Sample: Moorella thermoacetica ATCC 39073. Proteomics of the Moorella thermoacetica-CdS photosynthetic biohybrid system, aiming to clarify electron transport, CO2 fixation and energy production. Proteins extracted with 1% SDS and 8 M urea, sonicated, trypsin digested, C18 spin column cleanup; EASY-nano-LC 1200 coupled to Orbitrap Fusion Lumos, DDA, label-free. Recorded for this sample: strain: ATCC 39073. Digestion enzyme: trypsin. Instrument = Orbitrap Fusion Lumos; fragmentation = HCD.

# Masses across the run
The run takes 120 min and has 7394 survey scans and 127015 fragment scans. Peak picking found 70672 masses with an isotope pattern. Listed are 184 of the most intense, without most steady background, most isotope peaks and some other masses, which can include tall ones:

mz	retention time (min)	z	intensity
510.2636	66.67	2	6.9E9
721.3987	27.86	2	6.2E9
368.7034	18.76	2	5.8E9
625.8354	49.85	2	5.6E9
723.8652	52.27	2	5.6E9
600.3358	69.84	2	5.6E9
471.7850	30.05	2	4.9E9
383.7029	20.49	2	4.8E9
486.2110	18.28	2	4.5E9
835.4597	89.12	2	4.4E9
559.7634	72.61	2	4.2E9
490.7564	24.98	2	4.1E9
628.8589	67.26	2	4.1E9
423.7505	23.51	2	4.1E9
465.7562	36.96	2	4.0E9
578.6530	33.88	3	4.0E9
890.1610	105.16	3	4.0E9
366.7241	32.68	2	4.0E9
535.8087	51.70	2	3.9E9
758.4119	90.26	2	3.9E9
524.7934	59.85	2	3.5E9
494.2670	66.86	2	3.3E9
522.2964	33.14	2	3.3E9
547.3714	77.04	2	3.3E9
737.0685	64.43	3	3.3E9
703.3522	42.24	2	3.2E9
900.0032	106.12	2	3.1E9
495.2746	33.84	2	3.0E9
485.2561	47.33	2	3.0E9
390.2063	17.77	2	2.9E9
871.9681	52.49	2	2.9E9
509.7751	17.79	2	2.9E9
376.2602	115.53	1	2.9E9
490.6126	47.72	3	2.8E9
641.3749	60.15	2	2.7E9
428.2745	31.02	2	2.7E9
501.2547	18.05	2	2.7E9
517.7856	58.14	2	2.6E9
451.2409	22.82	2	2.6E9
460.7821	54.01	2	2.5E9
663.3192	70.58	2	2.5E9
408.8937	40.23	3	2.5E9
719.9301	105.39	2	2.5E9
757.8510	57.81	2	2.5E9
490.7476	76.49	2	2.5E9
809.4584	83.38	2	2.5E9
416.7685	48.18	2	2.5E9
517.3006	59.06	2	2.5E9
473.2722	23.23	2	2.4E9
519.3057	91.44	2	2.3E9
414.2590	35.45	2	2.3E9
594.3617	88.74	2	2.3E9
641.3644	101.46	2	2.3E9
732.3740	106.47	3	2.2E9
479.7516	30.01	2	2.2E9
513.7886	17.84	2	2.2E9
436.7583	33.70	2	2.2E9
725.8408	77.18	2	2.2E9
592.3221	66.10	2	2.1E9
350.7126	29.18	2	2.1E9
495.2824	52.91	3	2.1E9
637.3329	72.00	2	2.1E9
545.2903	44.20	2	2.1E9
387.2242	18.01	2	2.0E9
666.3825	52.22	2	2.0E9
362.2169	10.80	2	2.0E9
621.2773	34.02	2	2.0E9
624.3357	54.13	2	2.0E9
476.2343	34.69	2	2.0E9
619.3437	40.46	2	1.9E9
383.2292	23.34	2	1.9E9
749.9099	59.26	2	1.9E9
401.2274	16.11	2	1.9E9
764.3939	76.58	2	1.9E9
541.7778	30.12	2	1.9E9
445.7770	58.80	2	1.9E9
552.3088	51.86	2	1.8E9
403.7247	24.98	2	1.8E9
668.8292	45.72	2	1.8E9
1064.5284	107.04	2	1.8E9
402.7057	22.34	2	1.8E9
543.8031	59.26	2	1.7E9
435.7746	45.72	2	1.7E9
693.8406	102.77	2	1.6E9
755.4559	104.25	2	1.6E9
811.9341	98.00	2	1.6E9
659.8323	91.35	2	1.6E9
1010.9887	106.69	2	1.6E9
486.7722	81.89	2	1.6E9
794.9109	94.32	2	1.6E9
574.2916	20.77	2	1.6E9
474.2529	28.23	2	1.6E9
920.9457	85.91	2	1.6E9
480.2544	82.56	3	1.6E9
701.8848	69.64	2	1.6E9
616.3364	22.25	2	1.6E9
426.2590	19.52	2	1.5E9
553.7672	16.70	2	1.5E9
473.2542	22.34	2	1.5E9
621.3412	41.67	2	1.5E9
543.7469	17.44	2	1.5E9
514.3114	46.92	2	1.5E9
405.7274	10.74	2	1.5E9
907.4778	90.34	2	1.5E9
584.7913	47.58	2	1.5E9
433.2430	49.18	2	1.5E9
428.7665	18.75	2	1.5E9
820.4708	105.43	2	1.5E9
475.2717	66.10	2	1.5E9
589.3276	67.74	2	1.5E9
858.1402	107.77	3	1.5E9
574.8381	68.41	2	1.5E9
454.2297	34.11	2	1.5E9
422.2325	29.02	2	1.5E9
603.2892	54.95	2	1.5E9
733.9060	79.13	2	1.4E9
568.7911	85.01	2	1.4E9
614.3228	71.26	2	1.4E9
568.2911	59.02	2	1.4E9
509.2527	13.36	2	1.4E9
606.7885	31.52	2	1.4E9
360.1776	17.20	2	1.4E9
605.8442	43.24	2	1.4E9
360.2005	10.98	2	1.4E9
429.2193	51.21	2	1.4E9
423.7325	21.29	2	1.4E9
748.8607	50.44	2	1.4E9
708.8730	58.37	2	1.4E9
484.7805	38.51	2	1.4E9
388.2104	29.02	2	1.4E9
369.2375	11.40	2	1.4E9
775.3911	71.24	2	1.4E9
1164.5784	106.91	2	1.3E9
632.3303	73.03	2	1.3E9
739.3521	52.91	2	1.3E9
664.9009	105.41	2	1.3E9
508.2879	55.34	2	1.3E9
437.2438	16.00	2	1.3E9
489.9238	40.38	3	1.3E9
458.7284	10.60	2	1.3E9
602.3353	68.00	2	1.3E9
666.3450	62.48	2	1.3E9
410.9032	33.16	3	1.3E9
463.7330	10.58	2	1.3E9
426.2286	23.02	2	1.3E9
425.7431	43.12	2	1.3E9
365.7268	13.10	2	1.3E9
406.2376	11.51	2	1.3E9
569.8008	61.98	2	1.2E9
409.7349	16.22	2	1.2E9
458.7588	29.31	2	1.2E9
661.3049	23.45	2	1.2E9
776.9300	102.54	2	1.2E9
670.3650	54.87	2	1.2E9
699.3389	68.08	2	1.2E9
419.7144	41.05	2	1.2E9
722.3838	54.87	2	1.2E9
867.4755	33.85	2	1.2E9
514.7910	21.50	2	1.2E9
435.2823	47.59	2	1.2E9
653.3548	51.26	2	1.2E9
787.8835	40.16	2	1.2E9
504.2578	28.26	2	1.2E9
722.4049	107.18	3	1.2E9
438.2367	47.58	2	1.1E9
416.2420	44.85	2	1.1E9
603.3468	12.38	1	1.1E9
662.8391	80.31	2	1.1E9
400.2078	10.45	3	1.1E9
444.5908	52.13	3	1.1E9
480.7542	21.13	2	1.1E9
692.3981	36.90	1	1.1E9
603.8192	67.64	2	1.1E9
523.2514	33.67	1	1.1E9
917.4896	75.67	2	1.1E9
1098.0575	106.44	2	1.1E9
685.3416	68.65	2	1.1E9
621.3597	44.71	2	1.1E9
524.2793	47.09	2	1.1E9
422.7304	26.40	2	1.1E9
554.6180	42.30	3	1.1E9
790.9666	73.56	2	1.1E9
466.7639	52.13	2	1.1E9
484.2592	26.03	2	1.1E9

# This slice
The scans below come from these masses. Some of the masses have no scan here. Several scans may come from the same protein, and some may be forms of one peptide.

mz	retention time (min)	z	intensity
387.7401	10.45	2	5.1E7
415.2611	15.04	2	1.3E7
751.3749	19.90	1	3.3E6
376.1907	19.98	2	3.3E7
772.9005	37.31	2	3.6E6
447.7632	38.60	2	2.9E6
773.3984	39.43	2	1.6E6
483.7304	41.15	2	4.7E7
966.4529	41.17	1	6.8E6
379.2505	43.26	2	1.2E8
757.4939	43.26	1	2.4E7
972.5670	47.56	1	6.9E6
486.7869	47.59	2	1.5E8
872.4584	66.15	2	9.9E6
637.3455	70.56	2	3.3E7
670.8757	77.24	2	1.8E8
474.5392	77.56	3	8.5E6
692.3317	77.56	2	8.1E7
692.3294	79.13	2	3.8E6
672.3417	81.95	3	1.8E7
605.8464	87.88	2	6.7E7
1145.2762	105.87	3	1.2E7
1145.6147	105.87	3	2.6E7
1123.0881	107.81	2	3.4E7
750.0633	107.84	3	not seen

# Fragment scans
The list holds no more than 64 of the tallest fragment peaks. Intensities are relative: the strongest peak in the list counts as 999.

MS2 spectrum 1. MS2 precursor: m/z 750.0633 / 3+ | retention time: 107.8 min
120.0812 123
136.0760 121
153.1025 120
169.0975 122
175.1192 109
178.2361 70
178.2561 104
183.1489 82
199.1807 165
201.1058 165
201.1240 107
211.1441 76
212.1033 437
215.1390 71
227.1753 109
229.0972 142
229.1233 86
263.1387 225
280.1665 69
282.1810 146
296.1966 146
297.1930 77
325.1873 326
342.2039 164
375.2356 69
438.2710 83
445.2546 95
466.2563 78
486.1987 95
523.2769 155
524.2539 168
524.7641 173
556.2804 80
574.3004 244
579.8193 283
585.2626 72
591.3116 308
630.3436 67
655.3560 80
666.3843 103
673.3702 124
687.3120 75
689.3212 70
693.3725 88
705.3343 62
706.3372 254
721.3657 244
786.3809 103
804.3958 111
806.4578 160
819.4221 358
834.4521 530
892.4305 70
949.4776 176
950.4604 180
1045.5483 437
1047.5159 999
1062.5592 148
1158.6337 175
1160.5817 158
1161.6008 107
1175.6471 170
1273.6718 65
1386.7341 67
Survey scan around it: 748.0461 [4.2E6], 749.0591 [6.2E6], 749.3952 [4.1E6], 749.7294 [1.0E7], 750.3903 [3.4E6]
Identified fragments:
ion	m/z
y1	175.12
b2	201.12
internal PAI	282.18
b3-H2O	296.20
internal IVE	342.20
y3	375.24
y9^2	524.25
y5	591.31
b6-H2O	655.36
y6	706.34
b7-H2O	786.38
b7	804.40
y7	819.42
y8	950.46
y9	1047.52
y11	1273.67
Suggested sequence: VTIVEMMPAILPMIDSEISR isolated at M+3
How sure: almost certain
Next best: none
From: Dihydrolipoyl dehydrogenase (Moth_1763, Q2RHM5)

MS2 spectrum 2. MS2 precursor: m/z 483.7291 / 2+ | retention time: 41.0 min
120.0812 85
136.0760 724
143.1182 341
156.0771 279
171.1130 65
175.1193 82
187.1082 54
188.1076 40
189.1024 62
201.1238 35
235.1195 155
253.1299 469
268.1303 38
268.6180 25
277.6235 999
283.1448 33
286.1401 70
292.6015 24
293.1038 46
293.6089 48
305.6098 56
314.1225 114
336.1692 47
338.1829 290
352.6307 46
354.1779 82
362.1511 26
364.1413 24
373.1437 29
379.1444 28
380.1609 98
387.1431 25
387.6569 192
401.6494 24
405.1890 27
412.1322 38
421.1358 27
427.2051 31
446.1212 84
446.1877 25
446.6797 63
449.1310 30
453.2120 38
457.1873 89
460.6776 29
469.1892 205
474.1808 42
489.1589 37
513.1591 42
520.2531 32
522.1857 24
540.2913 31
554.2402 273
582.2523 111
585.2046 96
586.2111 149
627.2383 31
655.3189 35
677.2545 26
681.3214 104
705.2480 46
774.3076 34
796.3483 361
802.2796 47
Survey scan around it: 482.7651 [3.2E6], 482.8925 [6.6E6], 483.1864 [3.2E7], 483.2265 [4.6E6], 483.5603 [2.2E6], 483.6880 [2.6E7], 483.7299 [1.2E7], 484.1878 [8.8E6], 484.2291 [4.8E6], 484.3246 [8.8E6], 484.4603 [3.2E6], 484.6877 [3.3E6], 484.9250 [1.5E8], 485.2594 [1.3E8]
Identified fragments:
ion	m/z
imm. Y	136.08
a2	143.12
b2	171.11
y1	175.12
b3-H2O	268.13
b3	286.14
y2	338.18
y3	453.21
y4	582.25
y5	681.32
y6	796.35
Suggested sequence: GIDVEDYR
How sure: almost certain
Next best: none
From: Dihydrolipoyl dehydrogenase (Moth_1763, Q2RHM5)

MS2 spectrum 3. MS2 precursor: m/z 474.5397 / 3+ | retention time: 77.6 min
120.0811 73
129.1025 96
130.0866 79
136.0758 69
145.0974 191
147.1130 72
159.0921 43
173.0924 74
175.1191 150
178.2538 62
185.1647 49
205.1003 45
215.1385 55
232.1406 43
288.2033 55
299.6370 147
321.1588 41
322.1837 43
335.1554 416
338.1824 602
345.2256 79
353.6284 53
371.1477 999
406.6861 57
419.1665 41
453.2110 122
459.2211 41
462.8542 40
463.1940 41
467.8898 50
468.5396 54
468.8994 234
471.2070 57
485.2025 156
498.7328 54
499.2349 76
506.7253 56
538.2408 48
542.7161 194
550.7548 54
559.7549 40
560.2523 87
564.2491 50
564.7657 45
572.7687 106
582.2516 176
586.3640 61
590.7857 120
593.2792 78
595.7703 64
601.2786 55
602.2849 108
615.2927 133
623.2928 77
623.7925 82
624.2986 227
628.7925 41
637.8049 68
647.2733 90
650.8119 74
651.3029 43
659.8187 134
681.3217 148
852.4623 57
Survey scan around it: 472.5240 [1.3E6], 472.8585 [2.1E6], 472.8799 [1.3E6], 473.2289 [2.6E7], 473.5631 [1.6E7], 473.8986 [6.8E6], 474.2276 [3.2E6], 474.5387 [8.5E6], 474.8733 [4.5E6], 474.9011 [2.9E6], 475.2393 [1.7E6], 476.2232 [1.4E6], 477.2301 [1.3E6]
Compared with scan 2, the neutral mass is about 455.15 Da heavier. Shared peaks include that scan's y1, y2, y3, y4 and y5.
Identified fragments:
ion	m/z
imm. F	120.08
imm. Y	136.08
y1	175.12
y2-NH3	321.16
y2	338.18
y3	453.21
precursor-H2O^3	468.54
y4	582.25
y11^2	647.27
y5	681.32
Suggested sequence: GAAAFGIDVEDYR plus a calcium ion in place of two protons (+37.947 Da), site not determined
How sure: highly likely
Next best: none
From: Dihydrolipoyl dehydrogenase (Moth_1763, Q2RHM5)

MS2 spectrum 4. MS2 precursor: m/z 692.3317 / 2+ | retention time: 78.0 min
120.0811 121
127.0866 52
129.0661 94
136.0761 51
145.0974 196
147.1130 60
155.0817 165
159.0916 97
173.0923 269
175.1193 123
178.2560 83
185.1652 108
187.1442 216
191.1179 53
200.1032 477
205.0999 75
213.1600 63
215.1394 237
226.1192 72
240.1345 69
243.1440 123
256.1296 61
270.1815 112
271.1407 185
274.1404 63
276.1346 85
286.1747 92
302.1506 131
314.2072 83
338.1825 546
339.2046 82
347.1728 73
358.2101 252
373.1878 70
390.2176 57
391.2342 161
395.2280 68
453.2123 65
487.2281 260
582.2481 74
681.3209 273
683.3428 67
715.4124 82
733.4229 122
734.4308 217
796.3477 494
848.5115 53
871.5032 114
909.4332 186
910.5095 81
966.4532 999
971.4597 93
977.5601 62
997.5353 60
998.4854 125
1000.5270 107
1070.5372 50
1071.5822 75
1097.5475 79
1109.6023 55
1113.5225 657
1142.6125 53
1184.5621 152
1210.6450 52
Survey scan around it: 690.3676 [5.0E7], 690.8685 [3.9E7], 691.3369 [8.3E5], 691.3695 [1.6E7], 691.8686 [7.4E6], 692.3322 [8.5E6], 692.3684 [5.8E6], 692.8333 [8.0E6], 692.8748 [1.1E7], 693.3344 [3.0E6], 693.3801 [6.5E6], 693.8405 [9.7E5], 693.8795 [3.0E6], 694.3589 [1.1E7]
Against scan 3, the neutral mass is about 37.95 Da lighter. Recurring here: that scan's y1, y2, y3, y4 and y5.
Identified fragments:
ion	m/z
imm. F	120.08
b2	129.07
imm. Y	136.08
y1	175.12
b3	200.10
a4	243.14
b4	271.14
internal AFG	276.13
y2	338.18
internal AAFG	347.17
y3	453.21
y4	582.25
y5	681.32
y6	796.35
y7	909.43
y8	966.45
y9	1113.52
y10	1184.56
Suggested sequence: GAAAFGIDVEDYR
How sure: almost certain
Next best: none
From: Dihydrolipoyl dehydrogenase (Moth_1763, Q2RHM5)
Likely co-fragmented peptide: TALVDTVYEPFK (2+), giving y1 147.11, b2 173.09, b3 286.17, y3 391.23, y5 683.34, y8 998.49, y9 1097.55, y10 1210.65

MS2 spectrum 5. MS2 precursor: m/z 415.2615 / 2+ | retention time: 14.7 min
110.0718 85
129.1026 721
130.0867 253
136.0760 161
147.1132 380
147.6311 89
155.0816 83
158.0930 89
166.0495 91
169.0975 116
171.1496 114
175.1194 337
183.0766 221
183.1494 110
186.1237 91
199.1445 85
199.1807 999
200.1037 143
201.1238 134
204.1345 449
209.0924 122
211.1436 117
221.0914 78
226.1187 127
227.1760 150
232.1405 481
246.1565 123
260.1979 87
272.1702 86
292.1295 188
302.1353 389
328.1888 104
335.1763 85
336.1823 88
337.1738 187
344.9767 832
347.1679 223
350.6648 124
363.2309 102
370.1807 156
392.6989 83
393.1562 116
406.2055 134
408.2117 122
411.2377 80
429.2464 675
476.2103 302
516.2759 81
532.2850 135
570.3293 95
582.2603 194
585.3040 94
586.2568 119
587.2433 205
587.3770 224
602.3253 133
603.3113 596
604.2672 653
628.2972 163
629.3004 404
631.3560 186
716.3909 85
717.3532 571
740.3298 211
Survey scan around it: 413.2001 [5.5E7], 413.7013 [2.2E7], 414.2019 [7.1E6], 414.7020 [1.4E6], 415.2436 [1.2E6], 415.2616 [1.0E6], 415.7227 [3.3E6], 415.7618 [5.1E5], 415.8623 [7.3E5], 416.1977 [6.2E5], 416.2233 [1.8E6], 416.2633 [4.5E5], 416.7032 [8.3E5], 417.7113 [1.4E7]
Identified fragments:
ion	m/z
y1-H2O	129.10
y1-NH3	130.09
y1	147.11
b2-NH3	226.12
y2	260.20
b5	570.33
y5	587.38
Suggested sequence: NKVDLIK
How sure: highly likely
Next best: none
From: Dihydrolipoyl dehydrogenase (Moth_1763, Q2RHM5)

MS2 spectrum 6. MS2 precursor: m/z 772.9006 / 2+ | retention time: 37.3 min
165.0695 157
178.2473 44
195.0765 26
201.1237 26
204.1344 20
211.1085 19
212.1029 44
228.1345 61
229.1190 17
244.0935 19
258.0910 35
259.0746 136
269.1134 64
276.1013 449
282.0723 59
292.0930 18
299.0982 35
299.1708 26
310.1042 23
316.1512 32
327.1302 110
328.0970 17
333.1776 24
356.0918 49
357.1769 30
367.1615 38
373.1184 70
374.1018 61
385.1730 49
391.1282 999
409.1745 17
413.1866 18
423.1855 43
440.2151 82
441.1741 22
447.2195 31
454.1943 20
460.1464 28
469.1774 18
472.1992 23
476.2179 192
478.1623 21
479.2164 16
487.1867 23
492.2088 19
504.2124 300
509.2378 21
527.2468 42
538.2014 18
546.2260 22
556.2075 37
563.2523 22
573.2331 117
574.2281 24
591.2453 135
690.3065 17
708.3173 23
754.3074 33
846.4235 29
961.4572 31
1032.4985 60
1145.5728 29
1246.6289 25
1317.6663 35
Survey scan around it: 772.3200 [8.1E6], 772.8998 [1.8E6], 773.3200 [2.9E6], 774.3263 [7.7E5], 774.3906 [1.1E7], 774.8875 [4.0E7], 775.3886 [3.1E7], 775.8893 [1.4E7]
Identified fragments:
ion	m/z
b2-NH3	211.11
b2	228.13
b3	299.17
y3-NH3	316.15
y3	333.18
y4	447.22
y8	846.42
y9	961.46
y10	1032.50
y11	1145.57
y12	1246.63
y13	1317.67
Suggested sequence: VQATLADGQTINADK
How sure: highly likely
Next best: none
From: Dihydrolipoyl dehydrogenase (Moth_1763, Q2RHM5)

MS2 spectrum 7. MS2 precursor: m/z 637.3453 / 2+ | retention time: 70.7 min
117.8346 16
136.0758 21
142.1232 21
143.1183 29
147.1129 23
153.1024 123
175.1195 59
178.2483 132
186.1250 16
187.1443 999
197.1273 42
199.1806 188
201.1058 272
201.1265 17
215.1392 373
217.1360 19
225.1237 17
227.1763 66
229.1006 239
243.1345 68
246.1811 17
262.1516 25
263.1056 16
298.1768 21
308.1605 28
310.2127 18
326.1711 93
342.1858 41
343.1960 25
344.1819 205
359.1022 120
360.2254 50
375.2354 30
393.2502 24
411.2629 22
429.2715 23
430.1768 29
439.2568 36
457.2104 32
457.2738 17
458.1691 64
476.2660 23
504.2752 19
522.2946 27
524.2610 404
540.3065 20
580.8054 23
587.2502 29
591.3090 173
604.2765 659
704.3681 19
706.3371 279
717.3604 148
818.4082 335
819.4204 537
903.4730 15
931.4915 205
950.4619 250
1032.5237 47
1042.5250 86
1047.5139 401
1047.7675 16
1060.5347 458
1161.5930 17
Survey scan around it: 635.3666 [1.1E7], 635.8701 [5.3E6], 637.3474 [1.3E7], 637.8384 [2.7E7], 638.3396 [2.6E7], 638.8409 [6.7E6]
Identified fragments:
ion	m/z
y1	175.12
a2	199.18
b2	227.18
y2	262.15
internal LPM	342.19
y3	375.24
internal PMID	457.21
y4	504.28
y9^2	524.26
y10^2	580.81
y5	591.31
y6	706.34
y7	819.42
y8	950.46
y9	1047.51
Suggested sequence: ILPMIDSEISR
How sure: almost certain
Next best: none
From: Dihydrolipoyl dehydrogenase (Moth_1763, Q2RHM5)

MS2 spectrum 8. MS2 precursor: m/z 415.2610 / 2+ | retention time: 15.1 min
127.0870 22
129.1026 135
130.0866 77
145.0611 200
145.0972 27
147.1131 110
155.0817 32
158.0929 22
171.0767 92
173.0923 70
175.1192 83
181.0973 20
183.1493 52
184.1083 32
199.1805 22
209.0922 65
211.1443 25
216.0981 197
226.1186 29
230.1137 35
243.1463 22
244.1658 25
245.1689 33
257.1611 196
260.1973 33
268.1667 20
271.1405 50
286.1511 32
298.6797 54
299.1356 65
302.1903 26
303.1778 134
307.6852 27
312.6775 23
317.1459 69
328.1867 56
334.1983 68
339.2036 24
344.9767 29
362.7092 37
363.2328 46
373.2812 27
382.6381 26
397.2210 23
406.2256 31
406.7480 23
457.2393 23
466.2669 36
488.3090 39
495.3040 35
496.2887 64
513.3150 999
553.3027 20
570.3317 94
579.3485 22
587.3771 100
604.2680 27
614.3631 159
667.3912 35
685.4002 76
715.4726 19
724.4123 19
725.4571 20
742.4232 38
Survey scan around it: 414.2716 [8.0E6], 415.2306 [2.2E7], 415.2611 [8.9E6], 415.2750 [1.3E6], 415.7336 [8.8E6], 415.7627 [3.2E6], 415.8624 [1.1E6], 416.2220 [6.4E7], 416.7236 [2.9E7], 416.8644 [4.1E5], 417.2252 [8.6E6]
The same precursor as scan 5 and at about the same time. Shared peaks include scan 5's y1, y2 and y5.
Identified fragments:
ion	m/z
y1-H2O	129.10
y1-NH3	130.09
y1	147.11
b2-NH3	226.12
b2	243.15
y2	260.20
y3	373.28
precursor-NH3^2	406.75
b4	457.24
y4	488.31
b5-NH3	553.30
y5	587.38
y6	715.47
Suggested sequence: NKVDLIK
How sure: highly likely
Next best: none
From: Dihydrolipoyl dehydrogenase (Moth_1763, Q2RHM5)
Likely co-fragmented peptide: SGATPLGAR (2+), giving b2 145.06, y1 175.12, b3 216.10, y3 303.18, b4 317.15, y5 513.32, y6 614.36, y7 685.40, y8 742.42

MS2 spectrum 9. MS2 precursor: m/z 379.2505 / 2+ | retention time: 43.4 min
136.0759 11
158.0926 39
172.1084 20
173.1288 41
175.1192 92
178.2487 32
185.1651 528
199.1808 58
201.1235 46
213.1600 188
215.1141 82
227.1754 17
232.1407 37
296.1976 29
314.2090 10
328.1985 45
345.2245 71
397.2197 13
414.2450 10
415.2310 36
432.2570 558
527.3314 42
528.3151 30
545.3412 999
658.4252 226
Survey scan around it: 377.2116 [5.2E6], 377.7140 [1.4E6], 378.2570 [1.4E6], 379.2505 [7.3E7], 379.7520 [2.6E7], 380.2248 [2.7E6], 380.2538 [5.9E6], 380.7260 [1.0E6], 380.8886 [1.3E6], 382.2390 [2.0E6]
Identified fragments:
ion	m/z
y1-NH3	158.09
internal IS-CO	173.13
y1	175.12
a2	185.17
internal LI-CO	199.18
internal IS	201.12
b2	213.16
y2-NH3	215.11
internal LI	227.18
y2	232.14
internal LIS-H2O	296.20
internal LIS	314.21
y3-NH3	328.20
y3	345.22
y4-H2O	414.25
y4-NH3	415.23
y4	432.26
y5-H2O	527.33
y5-NH3	528.32
y5	545.34
y6	658.43
Suggested sequence: VLISIGR
How sure: almost certain
Next best: none
From: Dihydrolipoyl dehydrogenase (Moth_1763, Q2RHM5)

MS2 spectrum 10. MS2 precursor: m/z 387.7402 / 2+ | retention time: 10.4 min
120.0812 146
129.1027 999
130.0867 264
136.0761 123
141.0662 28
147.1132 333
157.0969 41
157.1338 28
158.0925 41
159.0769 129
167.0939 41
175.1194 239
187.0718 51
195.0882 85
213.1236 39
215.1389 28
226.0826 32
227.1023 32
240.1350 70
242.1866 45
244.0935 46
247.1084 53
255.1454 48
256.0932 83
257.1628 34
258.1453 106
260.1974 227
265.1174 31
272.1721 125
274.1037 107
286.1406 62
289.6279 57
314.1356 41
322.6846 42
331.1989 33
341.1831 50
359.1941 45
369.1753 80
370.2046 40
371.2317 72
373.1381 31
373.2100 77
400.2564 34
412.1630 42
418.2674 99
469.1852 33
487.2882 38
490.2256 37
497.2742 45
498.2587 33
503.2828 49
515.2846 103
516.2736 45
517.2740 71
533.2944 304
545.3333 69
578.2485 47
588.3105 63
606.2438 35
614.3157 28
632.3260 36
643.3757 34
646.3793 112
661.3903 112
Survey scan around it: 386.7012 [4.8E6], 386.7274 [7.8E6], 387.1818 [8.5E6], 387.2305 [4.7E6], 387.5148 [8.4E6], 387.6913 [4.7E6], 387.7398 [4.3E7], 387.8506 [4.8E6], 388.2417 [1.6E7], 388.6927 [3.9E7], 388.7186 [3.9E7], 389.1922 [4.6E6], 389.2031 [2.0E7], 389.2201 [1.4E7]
Identified fragments:
ion	m/z
y1-H2O	129.10
y1-NH3	130.09
y1	147.11
b2	242.19
internal GSE-H2O	256.09
b5^2	258.15
y2	260.20
internal GSE	274.10
y6-NH3^2	322.68
y6^2	331.20
y3-H2O	371.23
a5	487.29
b5-H2O	497.27
b5-NH3	498.26
b5	515.28
y5	533.29
y6-H2O	643.38
y6	661.39
Suggested sequence: LKGSEIK
How sure: about even
Next best: KTGVEIK, less likely

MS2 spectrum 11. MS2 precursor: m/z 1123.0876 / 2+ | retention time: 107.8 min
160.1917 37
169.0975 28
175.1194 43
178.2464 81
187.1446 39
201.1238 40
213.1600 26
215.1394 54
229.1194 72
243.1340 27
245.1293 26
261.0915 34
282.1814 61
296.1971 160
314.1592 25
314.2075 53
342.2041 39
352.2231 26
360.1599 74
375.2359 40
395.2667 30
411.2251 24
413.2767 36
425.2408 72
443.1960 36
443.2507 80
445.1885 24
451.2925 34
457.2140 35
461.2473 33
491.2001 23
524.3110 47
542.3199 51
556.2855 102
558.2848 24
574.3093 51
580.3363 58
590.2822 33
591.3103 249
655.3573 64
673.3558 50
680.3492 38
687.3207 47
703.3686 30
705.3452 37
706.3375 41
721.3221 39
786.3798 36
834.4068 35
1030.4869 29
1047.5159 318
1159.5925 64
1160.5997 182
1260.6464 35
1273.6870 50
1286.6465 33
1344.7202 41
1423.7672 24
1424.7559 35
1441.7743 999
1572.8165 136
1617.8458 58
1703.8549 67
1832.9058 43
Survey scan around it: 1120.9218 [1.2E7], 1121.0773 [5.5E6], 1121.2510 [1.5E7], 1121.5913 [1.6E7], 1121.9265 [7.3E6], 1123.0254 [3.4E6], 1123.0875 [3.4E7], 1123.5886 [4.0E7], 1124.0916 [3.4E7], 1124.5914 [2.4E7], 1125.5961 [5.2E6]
Compared with scan 7, this peptide measures about 971.48 Da heavier. Recurring here: that scan's y1, y3, y5, y6 and y9.
Identified fragments:
ion	m/z
internal PA	169.10
y1	175.12
internal TI-CO	187.14
b2	201.12
internal IV	213.16
internal TI	215.14
internal VE	229.12
internal EI	243.13
internal EM	261.09
internal PAI	282.18
b3-H2O	296.20
b3	314.21
internal IVE	342.20
internal VEM	360.16
y3	375.24
b4-H2O	395.27
b4	413.28
internal TIVE	443.25
internal PMID	457.21
internal VEMM	491.20
b5-H2O	524.31
b5	542.32
y5	591.31
b6	673.36
y6	706.34
y9-NH3	1030.49
y9	1047.52
y10	1160.60
y11	1273.69
y12	1344.72
y13-H2O	1423.77
y13-NH3	1424.76
y13	1441.77
y14	1572.82
y15	1703.85
y16	1832.91
Suggested sequence: VTIVEMMPAILPMIDSEISR
How sure: almost certain
Next best: none
From: Dihydrolipoyl dehydrogenase (Moth_1763, Q2RHM5)

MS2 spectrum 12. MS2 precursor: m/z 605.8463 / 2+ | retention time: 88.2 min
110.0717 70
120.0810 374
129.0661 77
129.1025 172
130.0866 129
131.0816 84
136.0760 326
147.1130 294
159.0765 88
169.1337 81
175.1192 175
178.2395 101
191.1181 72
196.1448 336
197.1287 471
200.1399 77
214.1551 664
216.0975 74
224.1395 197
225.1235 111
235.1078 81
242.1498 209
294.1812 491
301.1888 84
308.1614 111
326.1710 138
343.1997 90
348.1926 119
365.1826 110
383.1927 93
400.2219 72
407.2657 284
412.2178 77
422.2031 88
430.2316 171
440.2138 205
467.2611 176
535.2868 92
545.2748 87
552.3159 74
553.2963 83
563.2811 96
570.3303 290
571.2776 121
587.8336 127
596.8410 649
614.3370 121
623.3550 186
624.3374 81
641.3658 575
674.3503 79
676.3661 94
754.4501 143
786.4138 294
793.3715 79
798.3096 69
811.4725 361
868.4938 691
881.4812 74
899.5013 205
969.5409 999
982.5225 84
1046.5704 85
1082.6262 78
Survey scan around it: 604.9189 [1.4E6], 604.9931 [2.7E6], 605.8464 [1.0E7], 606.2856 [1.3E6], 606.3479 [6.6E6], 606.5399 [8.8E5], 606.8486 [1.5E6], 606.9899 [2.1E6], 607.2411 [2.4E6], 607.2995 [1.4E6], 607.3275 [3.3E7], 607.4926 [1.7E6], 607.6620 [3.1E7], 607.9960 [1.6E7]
Identified fragments:
ion	m/z
imm. F	120.08
y1-H2O	129.10
y1-NH3	130.09
internal TG-CO	131.08
imm. Y	136.08
y1	147.11
internal TG	159.08
a2	214.16
internal TGG	216.10
b2-H2O	224.14
b2-NH3	225.12
internal AY	235.11
b2	242.15
y2	294.18
b3-NH3	326.17
b3	343.20
internal IAY	348.19
b4-NH3	383.19
b4	400.22
y3	407.27
b5-NH3	440.21
b6-H2O	552.32
b6-NH3	553.30
b6	570.33
precursor-H2O^2	596.84
b7-H2O	623.36
b7-NH3	624.34
b7	641.37
y6	754.45
b8-H2O	786.41
y7	811.47
y8	868.49
b9-H2O	899.50
y9	969.54
b10-H2O	1046.57
y10	1082.63
Suggested sequence: QLTGGIAYLFK
How sure: almost certain
Next best: none
From: Dihydrolipoyl dehydrogenase (Moth_1763, Q2RHM5)

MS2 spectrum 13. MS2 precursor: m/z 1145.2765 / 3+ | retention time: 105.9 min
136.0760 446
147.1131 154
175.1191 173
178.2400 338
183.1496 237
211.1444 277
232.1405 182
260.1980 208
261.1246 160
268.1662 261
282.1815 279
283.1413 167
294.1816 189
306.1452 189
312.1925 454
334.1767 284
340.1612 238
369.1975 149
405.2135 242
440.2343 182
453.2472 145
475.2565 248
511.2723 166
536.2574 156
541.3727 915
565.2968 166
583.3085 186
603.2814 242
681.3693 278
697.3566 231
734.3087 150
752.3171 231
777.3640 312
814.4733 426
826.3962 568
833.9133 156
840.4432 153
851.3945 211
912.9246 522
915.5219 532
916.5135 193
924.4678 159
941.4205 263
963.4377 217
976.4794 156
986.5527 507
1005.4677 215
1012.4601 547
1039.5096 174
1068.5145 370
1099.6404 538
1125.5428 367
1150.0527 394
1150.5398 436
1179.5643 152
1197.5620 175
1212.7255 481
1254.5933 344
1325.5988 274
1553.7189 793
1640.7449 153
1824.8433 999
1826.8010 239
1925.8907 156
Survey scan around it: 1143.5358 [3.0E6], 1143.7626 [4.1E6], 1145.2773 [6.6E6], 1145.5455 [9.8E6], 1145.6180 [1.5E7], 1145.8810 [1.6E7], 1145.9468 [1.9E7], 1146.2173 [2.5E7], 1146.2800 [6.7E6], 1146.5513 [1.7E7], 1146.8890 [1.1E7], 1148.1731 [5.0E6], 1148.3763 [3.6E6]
Identified fragments:
ion	m/z
y1	147.11
y2	260.20
internal PAL	282.18
internal PGQ	283.14
b4	340.16
b5	453.25
y5	541.37
b7	681.37
y8	814.47
y9	915.52
b10	924.47
y10	986.55
b11	1039.51
y11	1099.64
b13-H2O	1179.56
b13	1197.56
y12	1212.73
Suggested sequence: GPGQIEVATADGTIENLQAENIILATGSEPALIK
How sure: highly likely
Next best: none
From: Dihydrolipoyl dehydrogenase (Moth_1763, Q2RHM5)

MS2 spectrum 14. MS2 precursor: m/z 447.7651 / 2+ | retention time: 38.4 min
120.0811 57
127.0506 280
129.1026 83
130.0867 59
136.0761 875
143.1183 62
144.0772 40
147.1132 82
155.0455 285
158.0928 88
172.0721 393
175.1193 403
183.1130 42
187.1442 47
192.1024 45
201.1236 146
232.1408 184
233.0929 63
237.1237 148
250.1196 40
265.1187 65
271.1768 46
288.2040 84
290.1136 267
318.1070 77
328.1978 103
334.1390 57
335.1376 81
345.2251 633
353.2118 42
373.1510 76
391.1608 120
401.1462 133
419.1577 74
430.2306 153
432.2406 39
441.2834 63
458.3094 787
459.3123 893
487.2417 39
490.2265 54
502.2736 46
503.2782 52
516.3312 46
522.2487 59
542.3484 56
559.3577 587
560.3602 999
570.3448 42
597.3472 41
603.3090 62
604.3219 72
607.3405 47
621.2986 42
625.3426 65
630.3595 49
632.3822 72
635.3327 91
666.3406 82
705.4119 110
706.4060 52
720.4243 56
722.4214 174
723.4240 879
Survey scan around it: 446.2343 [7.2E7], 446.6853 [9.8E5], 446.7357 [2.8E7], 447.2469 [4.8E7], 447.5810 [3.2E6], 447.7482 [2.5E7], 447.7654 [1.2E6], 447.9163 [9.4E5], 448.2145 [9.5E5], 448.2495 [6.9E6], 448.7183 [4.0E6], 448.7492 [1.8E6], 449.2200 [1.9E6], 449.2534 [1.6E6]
Identified fragments: no ion series assigned
Suggested sequence: none found
Several fragments fit a peptide of similar m/z: GNYTLGIR (2+), giving b2 172.07, y1 175.12, y2 288.20, b3 335.14, y3 345.23, y4 458.31, y5 559.36, y6 722.42

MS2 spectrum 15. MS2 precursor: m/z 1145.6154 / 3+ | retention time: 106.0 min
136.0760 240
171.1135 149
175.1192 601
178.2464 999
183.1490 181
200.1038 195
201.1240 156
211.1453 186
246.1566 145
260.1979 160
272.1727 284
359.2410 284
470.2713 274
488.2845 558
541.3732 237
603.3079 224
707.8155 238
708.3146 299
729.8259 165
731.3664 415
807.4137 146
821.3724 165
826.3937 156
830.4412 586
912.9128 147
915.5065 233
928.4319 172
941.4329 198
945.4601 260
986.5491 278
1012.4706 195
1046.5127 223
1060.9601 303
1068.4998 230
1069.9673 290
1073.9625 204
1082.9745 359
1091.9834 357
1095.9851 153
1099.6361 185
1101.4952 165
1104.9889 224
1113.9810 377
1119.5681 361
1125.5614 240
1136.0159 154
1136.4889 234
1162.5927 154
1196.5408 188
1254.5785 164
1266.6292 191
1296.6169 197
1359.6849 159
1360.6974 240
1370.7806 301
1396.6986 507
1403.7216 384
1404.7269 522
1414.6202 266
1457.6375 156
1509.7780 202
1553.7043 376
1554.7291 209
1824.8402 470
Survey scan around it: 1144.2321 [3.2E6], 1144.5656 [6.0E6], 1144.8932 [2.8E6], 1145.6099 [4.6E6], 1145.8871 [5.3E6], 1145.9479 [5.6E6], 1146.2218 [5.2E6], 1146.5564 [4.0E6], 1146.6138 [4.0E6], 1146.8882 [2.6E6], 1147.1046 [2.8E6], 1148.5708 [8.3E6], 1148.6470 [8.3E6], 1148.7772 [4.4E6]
Identified fragments:
ion	m/z
y2	260.20
y5	541.37
y9	915.51
y10	986.55
y11	1099.64
Suggested sequence: GPGQIEVATADGTIENLQAENIILATGSEPALIK isolated at M+1
How sure: about even
Next best: GPGQIEVATADGTIEN(deam)LQAENIILATGSEPALIK, less likely; SAAFSGRGAQVRLSSARPGGLGSSSLYGLGASRPR isolated at M+1, less likely
From: Dihydrolipoyl dehydrogenase (Moth_1763, Q2RHM5), if the peptide is right

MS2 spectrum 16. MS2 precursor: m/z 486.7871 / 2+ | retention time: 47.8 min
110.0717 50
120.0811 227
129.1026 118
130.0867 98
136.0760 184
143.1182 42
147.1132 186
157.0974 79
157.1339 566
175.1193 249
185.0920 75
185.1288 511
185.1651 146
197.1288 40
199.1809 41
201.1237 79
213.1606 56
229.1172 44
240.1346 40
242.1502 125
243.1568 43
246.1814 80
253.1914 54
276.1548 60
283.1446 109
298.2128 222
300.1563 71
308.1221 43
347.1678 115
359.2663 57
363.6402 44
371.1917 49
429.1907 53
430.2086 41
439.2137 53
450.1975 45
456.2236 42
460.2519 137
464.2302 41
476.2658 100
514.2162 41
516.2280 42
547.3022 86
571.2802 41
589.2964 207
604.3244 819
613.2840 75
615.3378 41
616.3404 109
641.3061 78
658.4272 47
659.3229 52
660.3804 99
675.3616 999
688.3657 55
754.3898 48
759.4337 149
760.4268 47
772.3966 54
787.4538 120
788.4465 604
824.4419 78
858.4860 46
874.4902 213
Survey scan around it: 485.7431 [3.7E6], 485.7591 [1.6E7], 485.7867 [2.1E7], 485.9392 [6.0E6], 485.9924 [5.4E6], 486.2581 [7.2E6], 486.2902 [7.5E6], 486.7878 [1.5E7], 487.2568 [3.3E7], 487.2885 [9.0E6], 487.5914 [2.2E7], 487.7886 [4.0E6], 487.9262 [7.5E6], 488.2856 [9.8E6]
Identified fragments:
ion	m/z
a2	157.13
y1	175.12
b2	185.13
internal LAG	242.15
b3	298.21
y4	476.27
y5	547.30
y6	604.32
y7	675.36
y8	788.45
Suggested sequence: ALLAGAAMVR
How sure: almost certain
Next best: none
From: Dihydrolipoyl dehydrogenase (Moth_1763, Q2RHM5)
Likely co-fragmented peptide: IAHSYSLVELGDR (3+), giving y3 347.17, y4 460.25, y5 589.30, y6 688.37, b7 772.40

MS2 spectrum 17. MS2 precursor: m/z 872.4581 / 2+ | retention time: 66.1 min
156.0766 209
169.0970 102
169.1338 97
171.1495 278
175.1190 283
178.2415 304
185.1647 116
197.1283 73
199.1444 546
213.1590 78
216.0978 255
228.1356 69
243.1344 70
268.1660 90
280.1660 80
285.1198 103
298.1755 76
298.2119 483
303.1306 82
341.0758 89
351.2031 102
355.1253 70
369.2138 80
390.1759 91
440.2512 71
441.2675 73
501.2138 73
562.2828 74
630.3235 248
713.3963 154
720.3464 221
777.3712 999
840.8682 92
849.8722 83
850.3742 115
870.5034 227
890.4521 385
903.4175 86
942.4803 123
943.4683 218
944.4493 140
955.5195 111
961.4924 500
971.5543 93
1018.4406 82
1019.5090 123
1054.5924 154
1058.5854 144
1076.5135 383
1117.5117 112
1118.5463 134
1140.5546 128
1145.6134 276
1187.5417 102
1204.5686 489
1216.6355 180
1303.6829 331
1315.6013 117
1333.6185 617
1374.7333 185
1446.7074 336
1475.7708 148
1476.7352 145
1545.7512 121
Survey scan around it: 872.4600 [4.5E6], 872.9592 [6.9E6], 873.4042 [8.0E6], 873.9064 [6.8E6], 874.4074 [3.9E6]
Identified fragments:
ion	m/z
a2	171.15
y1	175.12
internal VI-CO	185.16
b2	199.14
internal VI	213.16
internal GGT	216.10
internal LN	228.14
internal IE	243.13
b3	298.21
y4	562.28
y6	720.35
y7	777.37
y8	890.45
y9-H2O	943.47
y9-NH3	944.45
y9	961.49
y10	1076.51
y11-NH3	1187.54
y11	1204.57
y12-H2O	1315.60
y12	1333.62
y13	1446.71
y14	1545.75
Suggested sequence: VVVIEQDALGGTC(cam)LNR
How sure: almost certain
Next best: none
From: Dihydrolipoyl dehydrogenase (Moth_1763, Q2RHM5)

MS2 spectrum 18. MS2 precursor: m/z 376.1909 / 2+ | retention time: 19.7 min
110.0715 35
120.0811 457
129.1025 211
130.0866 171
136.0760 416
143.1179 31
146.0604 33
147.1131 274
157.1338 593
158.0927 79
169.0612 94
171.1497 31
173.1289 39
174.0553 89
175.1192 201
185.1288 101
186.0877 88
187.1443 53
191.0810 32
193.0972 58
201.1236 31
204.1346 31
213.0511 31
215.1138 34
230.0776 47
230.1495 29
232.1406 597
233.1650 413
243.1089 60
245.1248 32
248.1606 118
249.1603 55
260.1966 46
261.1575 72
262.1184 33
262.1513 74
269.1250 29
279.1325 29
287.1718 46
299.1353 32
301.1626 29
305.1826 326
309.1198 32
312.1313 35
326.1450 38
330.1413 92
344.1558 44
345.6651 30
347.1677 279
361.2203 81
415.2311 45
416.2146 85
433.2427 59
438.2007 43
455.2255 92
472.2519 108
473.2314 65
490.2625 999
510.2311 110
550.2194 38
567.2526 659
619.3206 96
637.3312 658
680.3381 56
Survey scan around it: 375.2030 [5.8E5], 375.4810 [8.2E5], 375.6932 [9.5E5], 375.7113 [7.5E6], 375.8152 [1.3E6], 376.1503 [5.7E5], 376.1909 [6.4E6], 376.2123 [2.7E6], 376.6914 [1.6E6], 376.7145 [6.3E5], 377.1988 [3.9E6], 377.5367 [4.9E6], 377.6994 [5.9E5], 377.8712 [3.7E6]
Identified fragments:
ion	m/z
imm. Y	136.08
a2	157.13
y1-NH3	158.09
y1	175.12
b2	185.13
y2-NH3	215.11
y2	232.14
y3-NH3	330.14
y3	347.17
y4	510.23
y5	567.25
y6	680.34
Suggested sequence: ALGYN(deam)GR
How sure: almost certain
Next best: none
From: Dihydrolipoyl dehydrogenase (Moth_1763, Q2RHM5)

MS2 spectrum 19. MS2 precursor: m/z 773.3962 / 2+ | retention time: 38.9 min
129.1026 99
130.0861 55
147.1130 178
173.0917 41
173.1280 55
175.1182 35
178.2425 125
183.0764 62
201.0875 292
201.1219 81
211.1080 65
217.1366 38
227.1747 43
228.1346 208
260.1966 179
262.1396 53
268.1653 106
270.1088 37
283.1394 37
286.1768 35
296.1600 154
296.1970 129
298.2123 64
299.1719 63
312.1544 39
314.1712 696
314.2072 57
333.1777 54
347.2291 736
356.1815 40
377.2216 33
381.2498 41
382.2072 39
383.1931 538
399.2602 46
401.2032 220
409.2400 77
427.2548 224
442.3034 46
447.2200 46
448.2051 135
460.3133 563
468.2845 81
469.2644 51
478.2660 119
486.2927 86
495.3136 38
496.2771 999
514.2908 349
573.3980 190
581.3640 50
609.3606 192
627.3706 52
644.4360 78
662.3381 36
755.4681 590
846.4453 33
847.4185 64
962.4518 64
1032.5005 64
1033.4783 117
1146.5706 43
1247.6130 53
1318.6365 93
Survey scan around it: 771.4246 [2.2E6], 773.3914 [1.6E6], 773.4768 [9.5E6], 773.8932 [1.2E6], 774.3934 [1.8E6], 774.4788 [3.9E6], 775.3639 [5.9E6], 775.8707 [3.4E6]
Against scan 6, the neutral mass is about 0.99 Da heavier. Recurring here: scan 6's b2, b3 and y3. Moved by the same mass: scan 6's y4 to 448.21, y8 to 847.42, y9 to 962.45, y10 to 1033.48, y11 to 1146.57.
Identified fragments:
ion	m/z
y1-H2O	129.10
y1-NH3	130.09
y1	147.11
b2-NH3	211.11
b2	228.13
y2	262.14
internal ATL-H2O	268.17
internal ATL	286.18
b3	299.17
y3	333.18
b4-H2O	382.21
b4-NH3	383.19
internal TLAD	401.20
y4	448.21
b5-NH3	496.28
y6	662.34
y8	847.42
y9	962.45
y10	1033.48
y11	1146.57
y12	1247.61
Suggested sequence: VQATLADGQTIN(deam)ADK
How sure: highly likely
Next best: none
From: Dihydrolipoyl dehydrogenase (Moth_1763, Q2RHM5)

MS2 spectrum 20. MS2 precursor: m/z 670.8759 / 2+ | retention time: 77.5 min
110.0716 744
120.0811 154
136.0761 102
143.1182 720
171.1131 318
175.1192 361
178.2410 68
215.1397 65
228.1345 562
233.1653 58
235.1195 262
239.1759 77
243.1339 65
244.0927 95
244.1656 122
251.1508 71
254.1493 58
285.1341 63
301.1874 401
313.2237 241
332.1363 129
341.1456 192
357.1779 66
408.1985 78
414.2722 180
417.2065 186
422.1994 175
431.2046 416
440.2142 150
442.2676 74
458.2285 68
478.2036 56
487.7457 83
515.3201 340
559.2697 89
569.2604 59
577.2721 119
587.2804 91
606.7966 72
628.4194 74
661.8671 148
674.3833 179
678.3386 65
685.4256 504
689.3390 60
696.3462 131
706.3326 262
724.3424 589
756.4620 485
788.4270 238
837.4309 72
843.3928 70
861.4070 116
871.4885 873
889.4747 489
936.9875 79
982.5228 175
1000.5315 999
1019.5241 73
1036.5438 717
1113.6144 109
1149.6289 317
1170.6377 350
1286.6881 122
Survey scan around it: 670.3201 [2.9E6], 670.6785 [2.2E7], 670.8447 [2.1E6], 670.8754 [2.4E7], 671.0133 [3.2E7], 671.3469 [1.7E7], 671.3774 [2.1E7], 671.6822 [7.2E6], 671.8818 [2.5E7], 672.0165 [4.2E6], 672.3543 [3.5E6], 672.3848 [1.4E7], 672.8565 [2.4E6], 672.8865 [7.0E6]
Identified fragments:
ion	m/z
a2	143.12
b2	171.11
internal IT	215.14
b3	228.13
internal LE	243.13
internal DAG	244.09
y2	244.17
y3	301.19
internal DAGI	357.18
y4	414.27
y5	515.32
precursor-H2O^2	661.87
y7	685.43
y8	756.46
y9	871.49
y10-H2O	982.52
y10	1000.53
y11	1113.61
y12	1170.64
Suggested sequence: GLGLEDAGITLGPK
How sure: almost certain
Next best: none
From: Dihydrolipoyl dehydrogenase (Moth_1763, Q2RHM5)
Likely co-fragmented peptide: HPDQVFHLFTNGTLIDR (3+), giving y1 175.12, b2 235.12, b4 478.20, b5 577.27, y6 674.38, b6 724.34, y7 788.43, b7 861.41, y8 889.47, y9 1036.54, y10 1149.63, y11 1286.69

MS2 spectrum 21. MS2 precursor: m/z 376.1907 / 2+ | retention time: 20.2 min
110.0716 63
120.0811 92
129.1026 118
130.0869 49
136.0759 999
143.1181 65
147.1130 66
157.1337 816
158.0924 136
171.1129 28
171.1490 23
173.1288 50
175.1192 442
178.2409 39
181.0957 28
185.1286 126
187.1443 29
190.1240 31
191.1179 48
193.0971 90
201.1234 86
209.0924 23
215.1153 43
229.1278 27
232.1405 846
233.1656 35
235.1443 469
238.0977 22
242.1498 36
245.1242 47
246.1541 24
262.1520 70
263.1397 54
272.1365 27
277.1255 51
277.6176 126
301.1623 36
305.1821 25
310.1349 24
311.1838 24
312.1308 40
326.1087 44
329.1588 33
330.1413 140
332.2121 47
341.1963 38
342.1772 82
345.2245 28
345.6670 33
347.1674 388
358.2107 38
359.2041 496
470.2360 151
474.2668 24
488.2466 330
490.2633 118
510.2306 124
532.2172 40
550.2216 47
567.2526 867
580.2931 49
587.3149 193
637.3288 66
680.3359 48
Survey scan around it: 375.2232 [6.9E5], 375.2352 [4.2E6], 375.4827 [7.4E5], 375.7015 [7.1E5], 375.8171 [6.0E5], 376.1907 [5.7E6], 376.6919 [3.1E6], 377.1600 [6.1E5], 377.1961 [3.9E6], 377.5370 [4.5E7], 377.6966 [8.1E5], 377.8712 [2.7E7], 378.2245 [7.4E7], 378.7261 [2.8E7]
The same precursor as scan 18 and at about the same time. Shared peaks include scan 18's b2, y1, y2, y3, y4, y5 and y6.
Identified fragments:
ion	m/z
imm. Y	136.08
internal LG-CO	143.12
a2	157.13
y1-NH3	158.09
internal LG	171.11
y1	175.12
b2	185.13
y2-NH3	215.12
y2	232.14
b3	242.15
y3-H2O	329.16
y3-NH3	330.14
y3	347.17
y4	510.23
y5-NH3	550.22
y5	567.25
y6	680.34
Suggested sequence: ALGYN(deam)GR
How sure: almost certain
Next best: none
From: Dihydrolipoyl dehydrogenase (Moth_1763, Q2RHM5)

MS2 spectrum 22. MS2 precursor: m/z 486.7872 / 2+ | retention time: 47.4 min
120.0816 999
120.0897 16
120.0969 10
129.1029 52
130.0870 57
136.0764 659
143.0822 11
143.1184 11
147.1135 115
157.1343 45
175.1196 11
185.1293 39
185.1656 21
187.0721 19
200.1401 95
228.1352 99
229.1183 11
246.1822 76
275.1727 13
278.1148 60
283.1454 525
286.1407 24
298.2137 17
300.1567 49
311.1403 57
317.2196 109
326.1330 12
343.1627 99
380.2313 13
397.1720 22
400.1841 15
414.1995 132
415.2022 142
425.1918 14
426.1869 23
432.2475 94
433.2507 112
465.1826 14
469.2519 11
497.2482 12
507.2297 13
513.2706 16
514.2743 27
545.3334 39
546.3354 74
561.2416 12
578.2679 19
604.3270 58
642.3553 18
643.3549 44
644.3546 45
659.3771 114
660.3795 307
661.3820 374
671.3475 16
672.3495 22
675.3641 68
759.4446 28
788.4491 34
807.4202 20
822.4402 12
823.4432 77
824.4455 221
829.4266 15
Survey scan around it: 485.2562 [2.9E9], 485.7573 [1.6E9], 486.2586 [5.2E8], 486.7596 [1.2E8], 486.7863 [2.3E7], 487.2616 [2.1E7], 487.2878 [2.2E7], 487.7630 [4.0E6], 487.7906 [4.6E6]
The same precursor as scan 16 and at about the same time. Recurring here: scan 16's b2, b3, y1, y6, y7 and y8.
Identified fragments:
ion	m/z
a2	157.13
y1	175.12
b2	185.13
b3	298.21
y6	604.33
y7	675.36
y8	788.45
Suggested sequence: ALLAGAAMVR
How sure: highly likely
Next best: none
From: Dihydrolipoyl dehydrogenase (Moth_1763, Q2RHM5)
Likely co-fragmented peptide: FYNIDAVK (2+), giving y1 147.11, y2 246.18, b2 311.14, y3 317.22, y4 432.25, y5 545.33, y6 659.38, y7 822.44

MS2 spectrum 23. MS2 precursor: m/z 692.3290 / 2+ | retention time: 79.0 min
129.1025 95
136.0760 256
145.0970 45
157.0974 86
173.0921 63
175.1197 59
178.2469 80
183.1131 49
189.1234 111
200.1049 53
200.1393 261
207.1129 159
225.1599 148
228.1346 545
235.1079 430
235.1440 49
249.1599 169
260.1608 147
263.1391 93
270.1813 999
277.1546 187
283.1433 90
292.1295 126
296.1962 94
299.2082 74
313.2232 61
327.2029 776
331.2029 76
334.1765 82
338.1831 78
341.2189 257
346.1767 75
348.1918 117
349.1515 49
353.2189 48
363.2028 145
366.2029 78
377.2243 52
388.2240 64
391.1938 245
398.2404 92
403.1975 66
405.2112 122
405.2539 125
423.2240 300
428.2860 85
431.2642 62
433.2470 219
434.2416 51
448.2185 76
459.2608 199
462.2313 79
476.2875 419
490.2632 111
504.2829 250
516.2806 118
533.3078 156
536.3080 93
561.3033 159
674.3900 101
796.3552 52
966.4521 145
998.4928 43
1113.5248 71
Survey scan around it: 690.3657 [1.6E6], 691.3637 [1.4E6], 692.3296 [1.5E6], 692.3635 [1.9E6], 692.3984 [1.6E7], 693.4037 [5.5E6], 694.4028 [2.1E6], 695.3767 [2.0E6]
The same precursor as scan 4. Shared peaks include that scan's b3, y1, y2, y6, y8 and y9.
Identified fragments:
ion	m/z
imm. Y	136.08
y1	175.12
b3	200.10
y2	338.18
y6	796.36
y8	966.45
y9	1113.52
Suggested sequence: GAAAFGIDVEDYR
How sure: highly likely
Next best: none
From: Dihydrolipoyl dehydrogenase (Moth_1763, Q2RHM5)

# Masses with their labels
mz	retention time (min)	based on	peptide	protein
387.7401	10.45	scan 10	LKGSEIK (only a guess)	-
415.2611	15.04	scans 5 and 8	NKVDLIK	Dihydrolipoyl dehydrogenase (Q2RHM5)
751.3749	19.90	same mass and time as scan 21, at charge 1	ALGYN(deam)GR	Dihydrolipoyl dehydrogenase (Q2RHM5)
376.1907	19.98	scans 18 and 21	ALGYN(deam)GR	Dihydrolipoyl dehydrogenase (Q2RHM5)
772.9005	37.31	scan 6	VQATLADGQTINADK	Dihydrolipoyl dehydrogenase (Q2RHM5)
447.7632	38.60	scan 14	unknown	-
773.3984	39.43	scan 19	VQATLADGQTIN(deam)ADK	Dihydrolipoyl dehydrogenase (Q2RHM5)
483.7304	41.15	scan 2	GIDVEDYR	Dihydrolipoyl dehydrogenase (Q2RHM5)
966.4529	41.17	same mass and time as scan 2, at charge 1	GIDVEDYR	Dihydrolipoyl dehydrogenase (Q2RHM5)
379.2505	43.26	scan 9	VLISIGR	Dihydrolipoyl dehydrogenase (Q2RHM5)
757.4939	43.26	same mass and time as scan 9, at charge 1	VLISIGR	Dihydrolipoyl dehydrogenase (Q2RHM5)
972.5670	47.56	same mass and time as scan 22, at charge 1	ALLAGAAMVR	Dihydrolipoyl dehydrogenase (Q2RHM5)
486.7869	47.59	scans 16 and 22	ALLAGAAMVR	Dihydrolipoyl dehydrogenase (Q2RHM5)
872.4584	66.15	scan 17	VVVIEQDALGGTC(cam)LNR	Dihydrolipoyl dehydrogenase (Q2RHM5)
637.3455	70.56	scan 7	ILPMIDSEISR	Dihydrolipoyl dehydrogenase (Q2RHM5)
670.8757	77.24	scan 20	GLGLEDAGITLGPK	Dihydrolipoyl dehydrogenase (Q2RHM5)
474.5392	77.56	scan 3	GAAAFGIDVEDYR + a calcium ion in place of two protons (+37.947 Da) (site open)	Dihydrolipoyl dehydrogenase (Q2RHM5)
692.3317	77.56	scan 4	GAAAFGIDVEDYR	Dihydrolipoyl dehydrogenase (Q2RHM5)
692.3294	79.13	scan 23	GAAAFGIDVEDYR	Dihydrolipoyl dehydrogenase (Q2RHM5)
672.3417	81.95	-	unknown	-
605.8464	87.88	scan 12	QLTGGIAYLFK	Dihydrolipoyl dehydrogenase (Q2RHM5)
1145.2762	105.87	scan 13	GPGQIEVATADGTIENLQAENIILATGSEPALIK	Dihydrolipoyl dehydrogenase (Q2RHM5)
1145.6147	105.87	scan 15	GPGQIEVATADGTIENLQAENIILATGSEPALIK isolated at M+1 (only a guess)	Dihydrolipoyl dehydrogenase (Q2RHM5), if the peptide is right
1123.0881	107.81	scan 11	VTIVEMMPAILPMIDSEISR	Dihydrolipoyl dehydrogenase (Q2RHM5)
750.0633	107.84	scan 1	VTIVEMMPAILPMIDSEISR isolated at M+3	Dihydrolipoyl dehydrogenase (Q2RHM5)

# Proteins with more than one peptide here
- Scans 1, 2, 3, 4, 5, 6, 7, 8, 9, 11, 12, 13, 16, 17, 18, 19, 20, 21, 22 and 23: 13 peptides of Dihydrolipoyl dehydrogenase (Moth_1763, Q2RHM5). These scans cover residues 28-43, 50-59, 63-75, 91-101, 103-109, 116-156, 197-216, 245-266 and 272-285 of its 459 residues. Scan 15 may belong here too.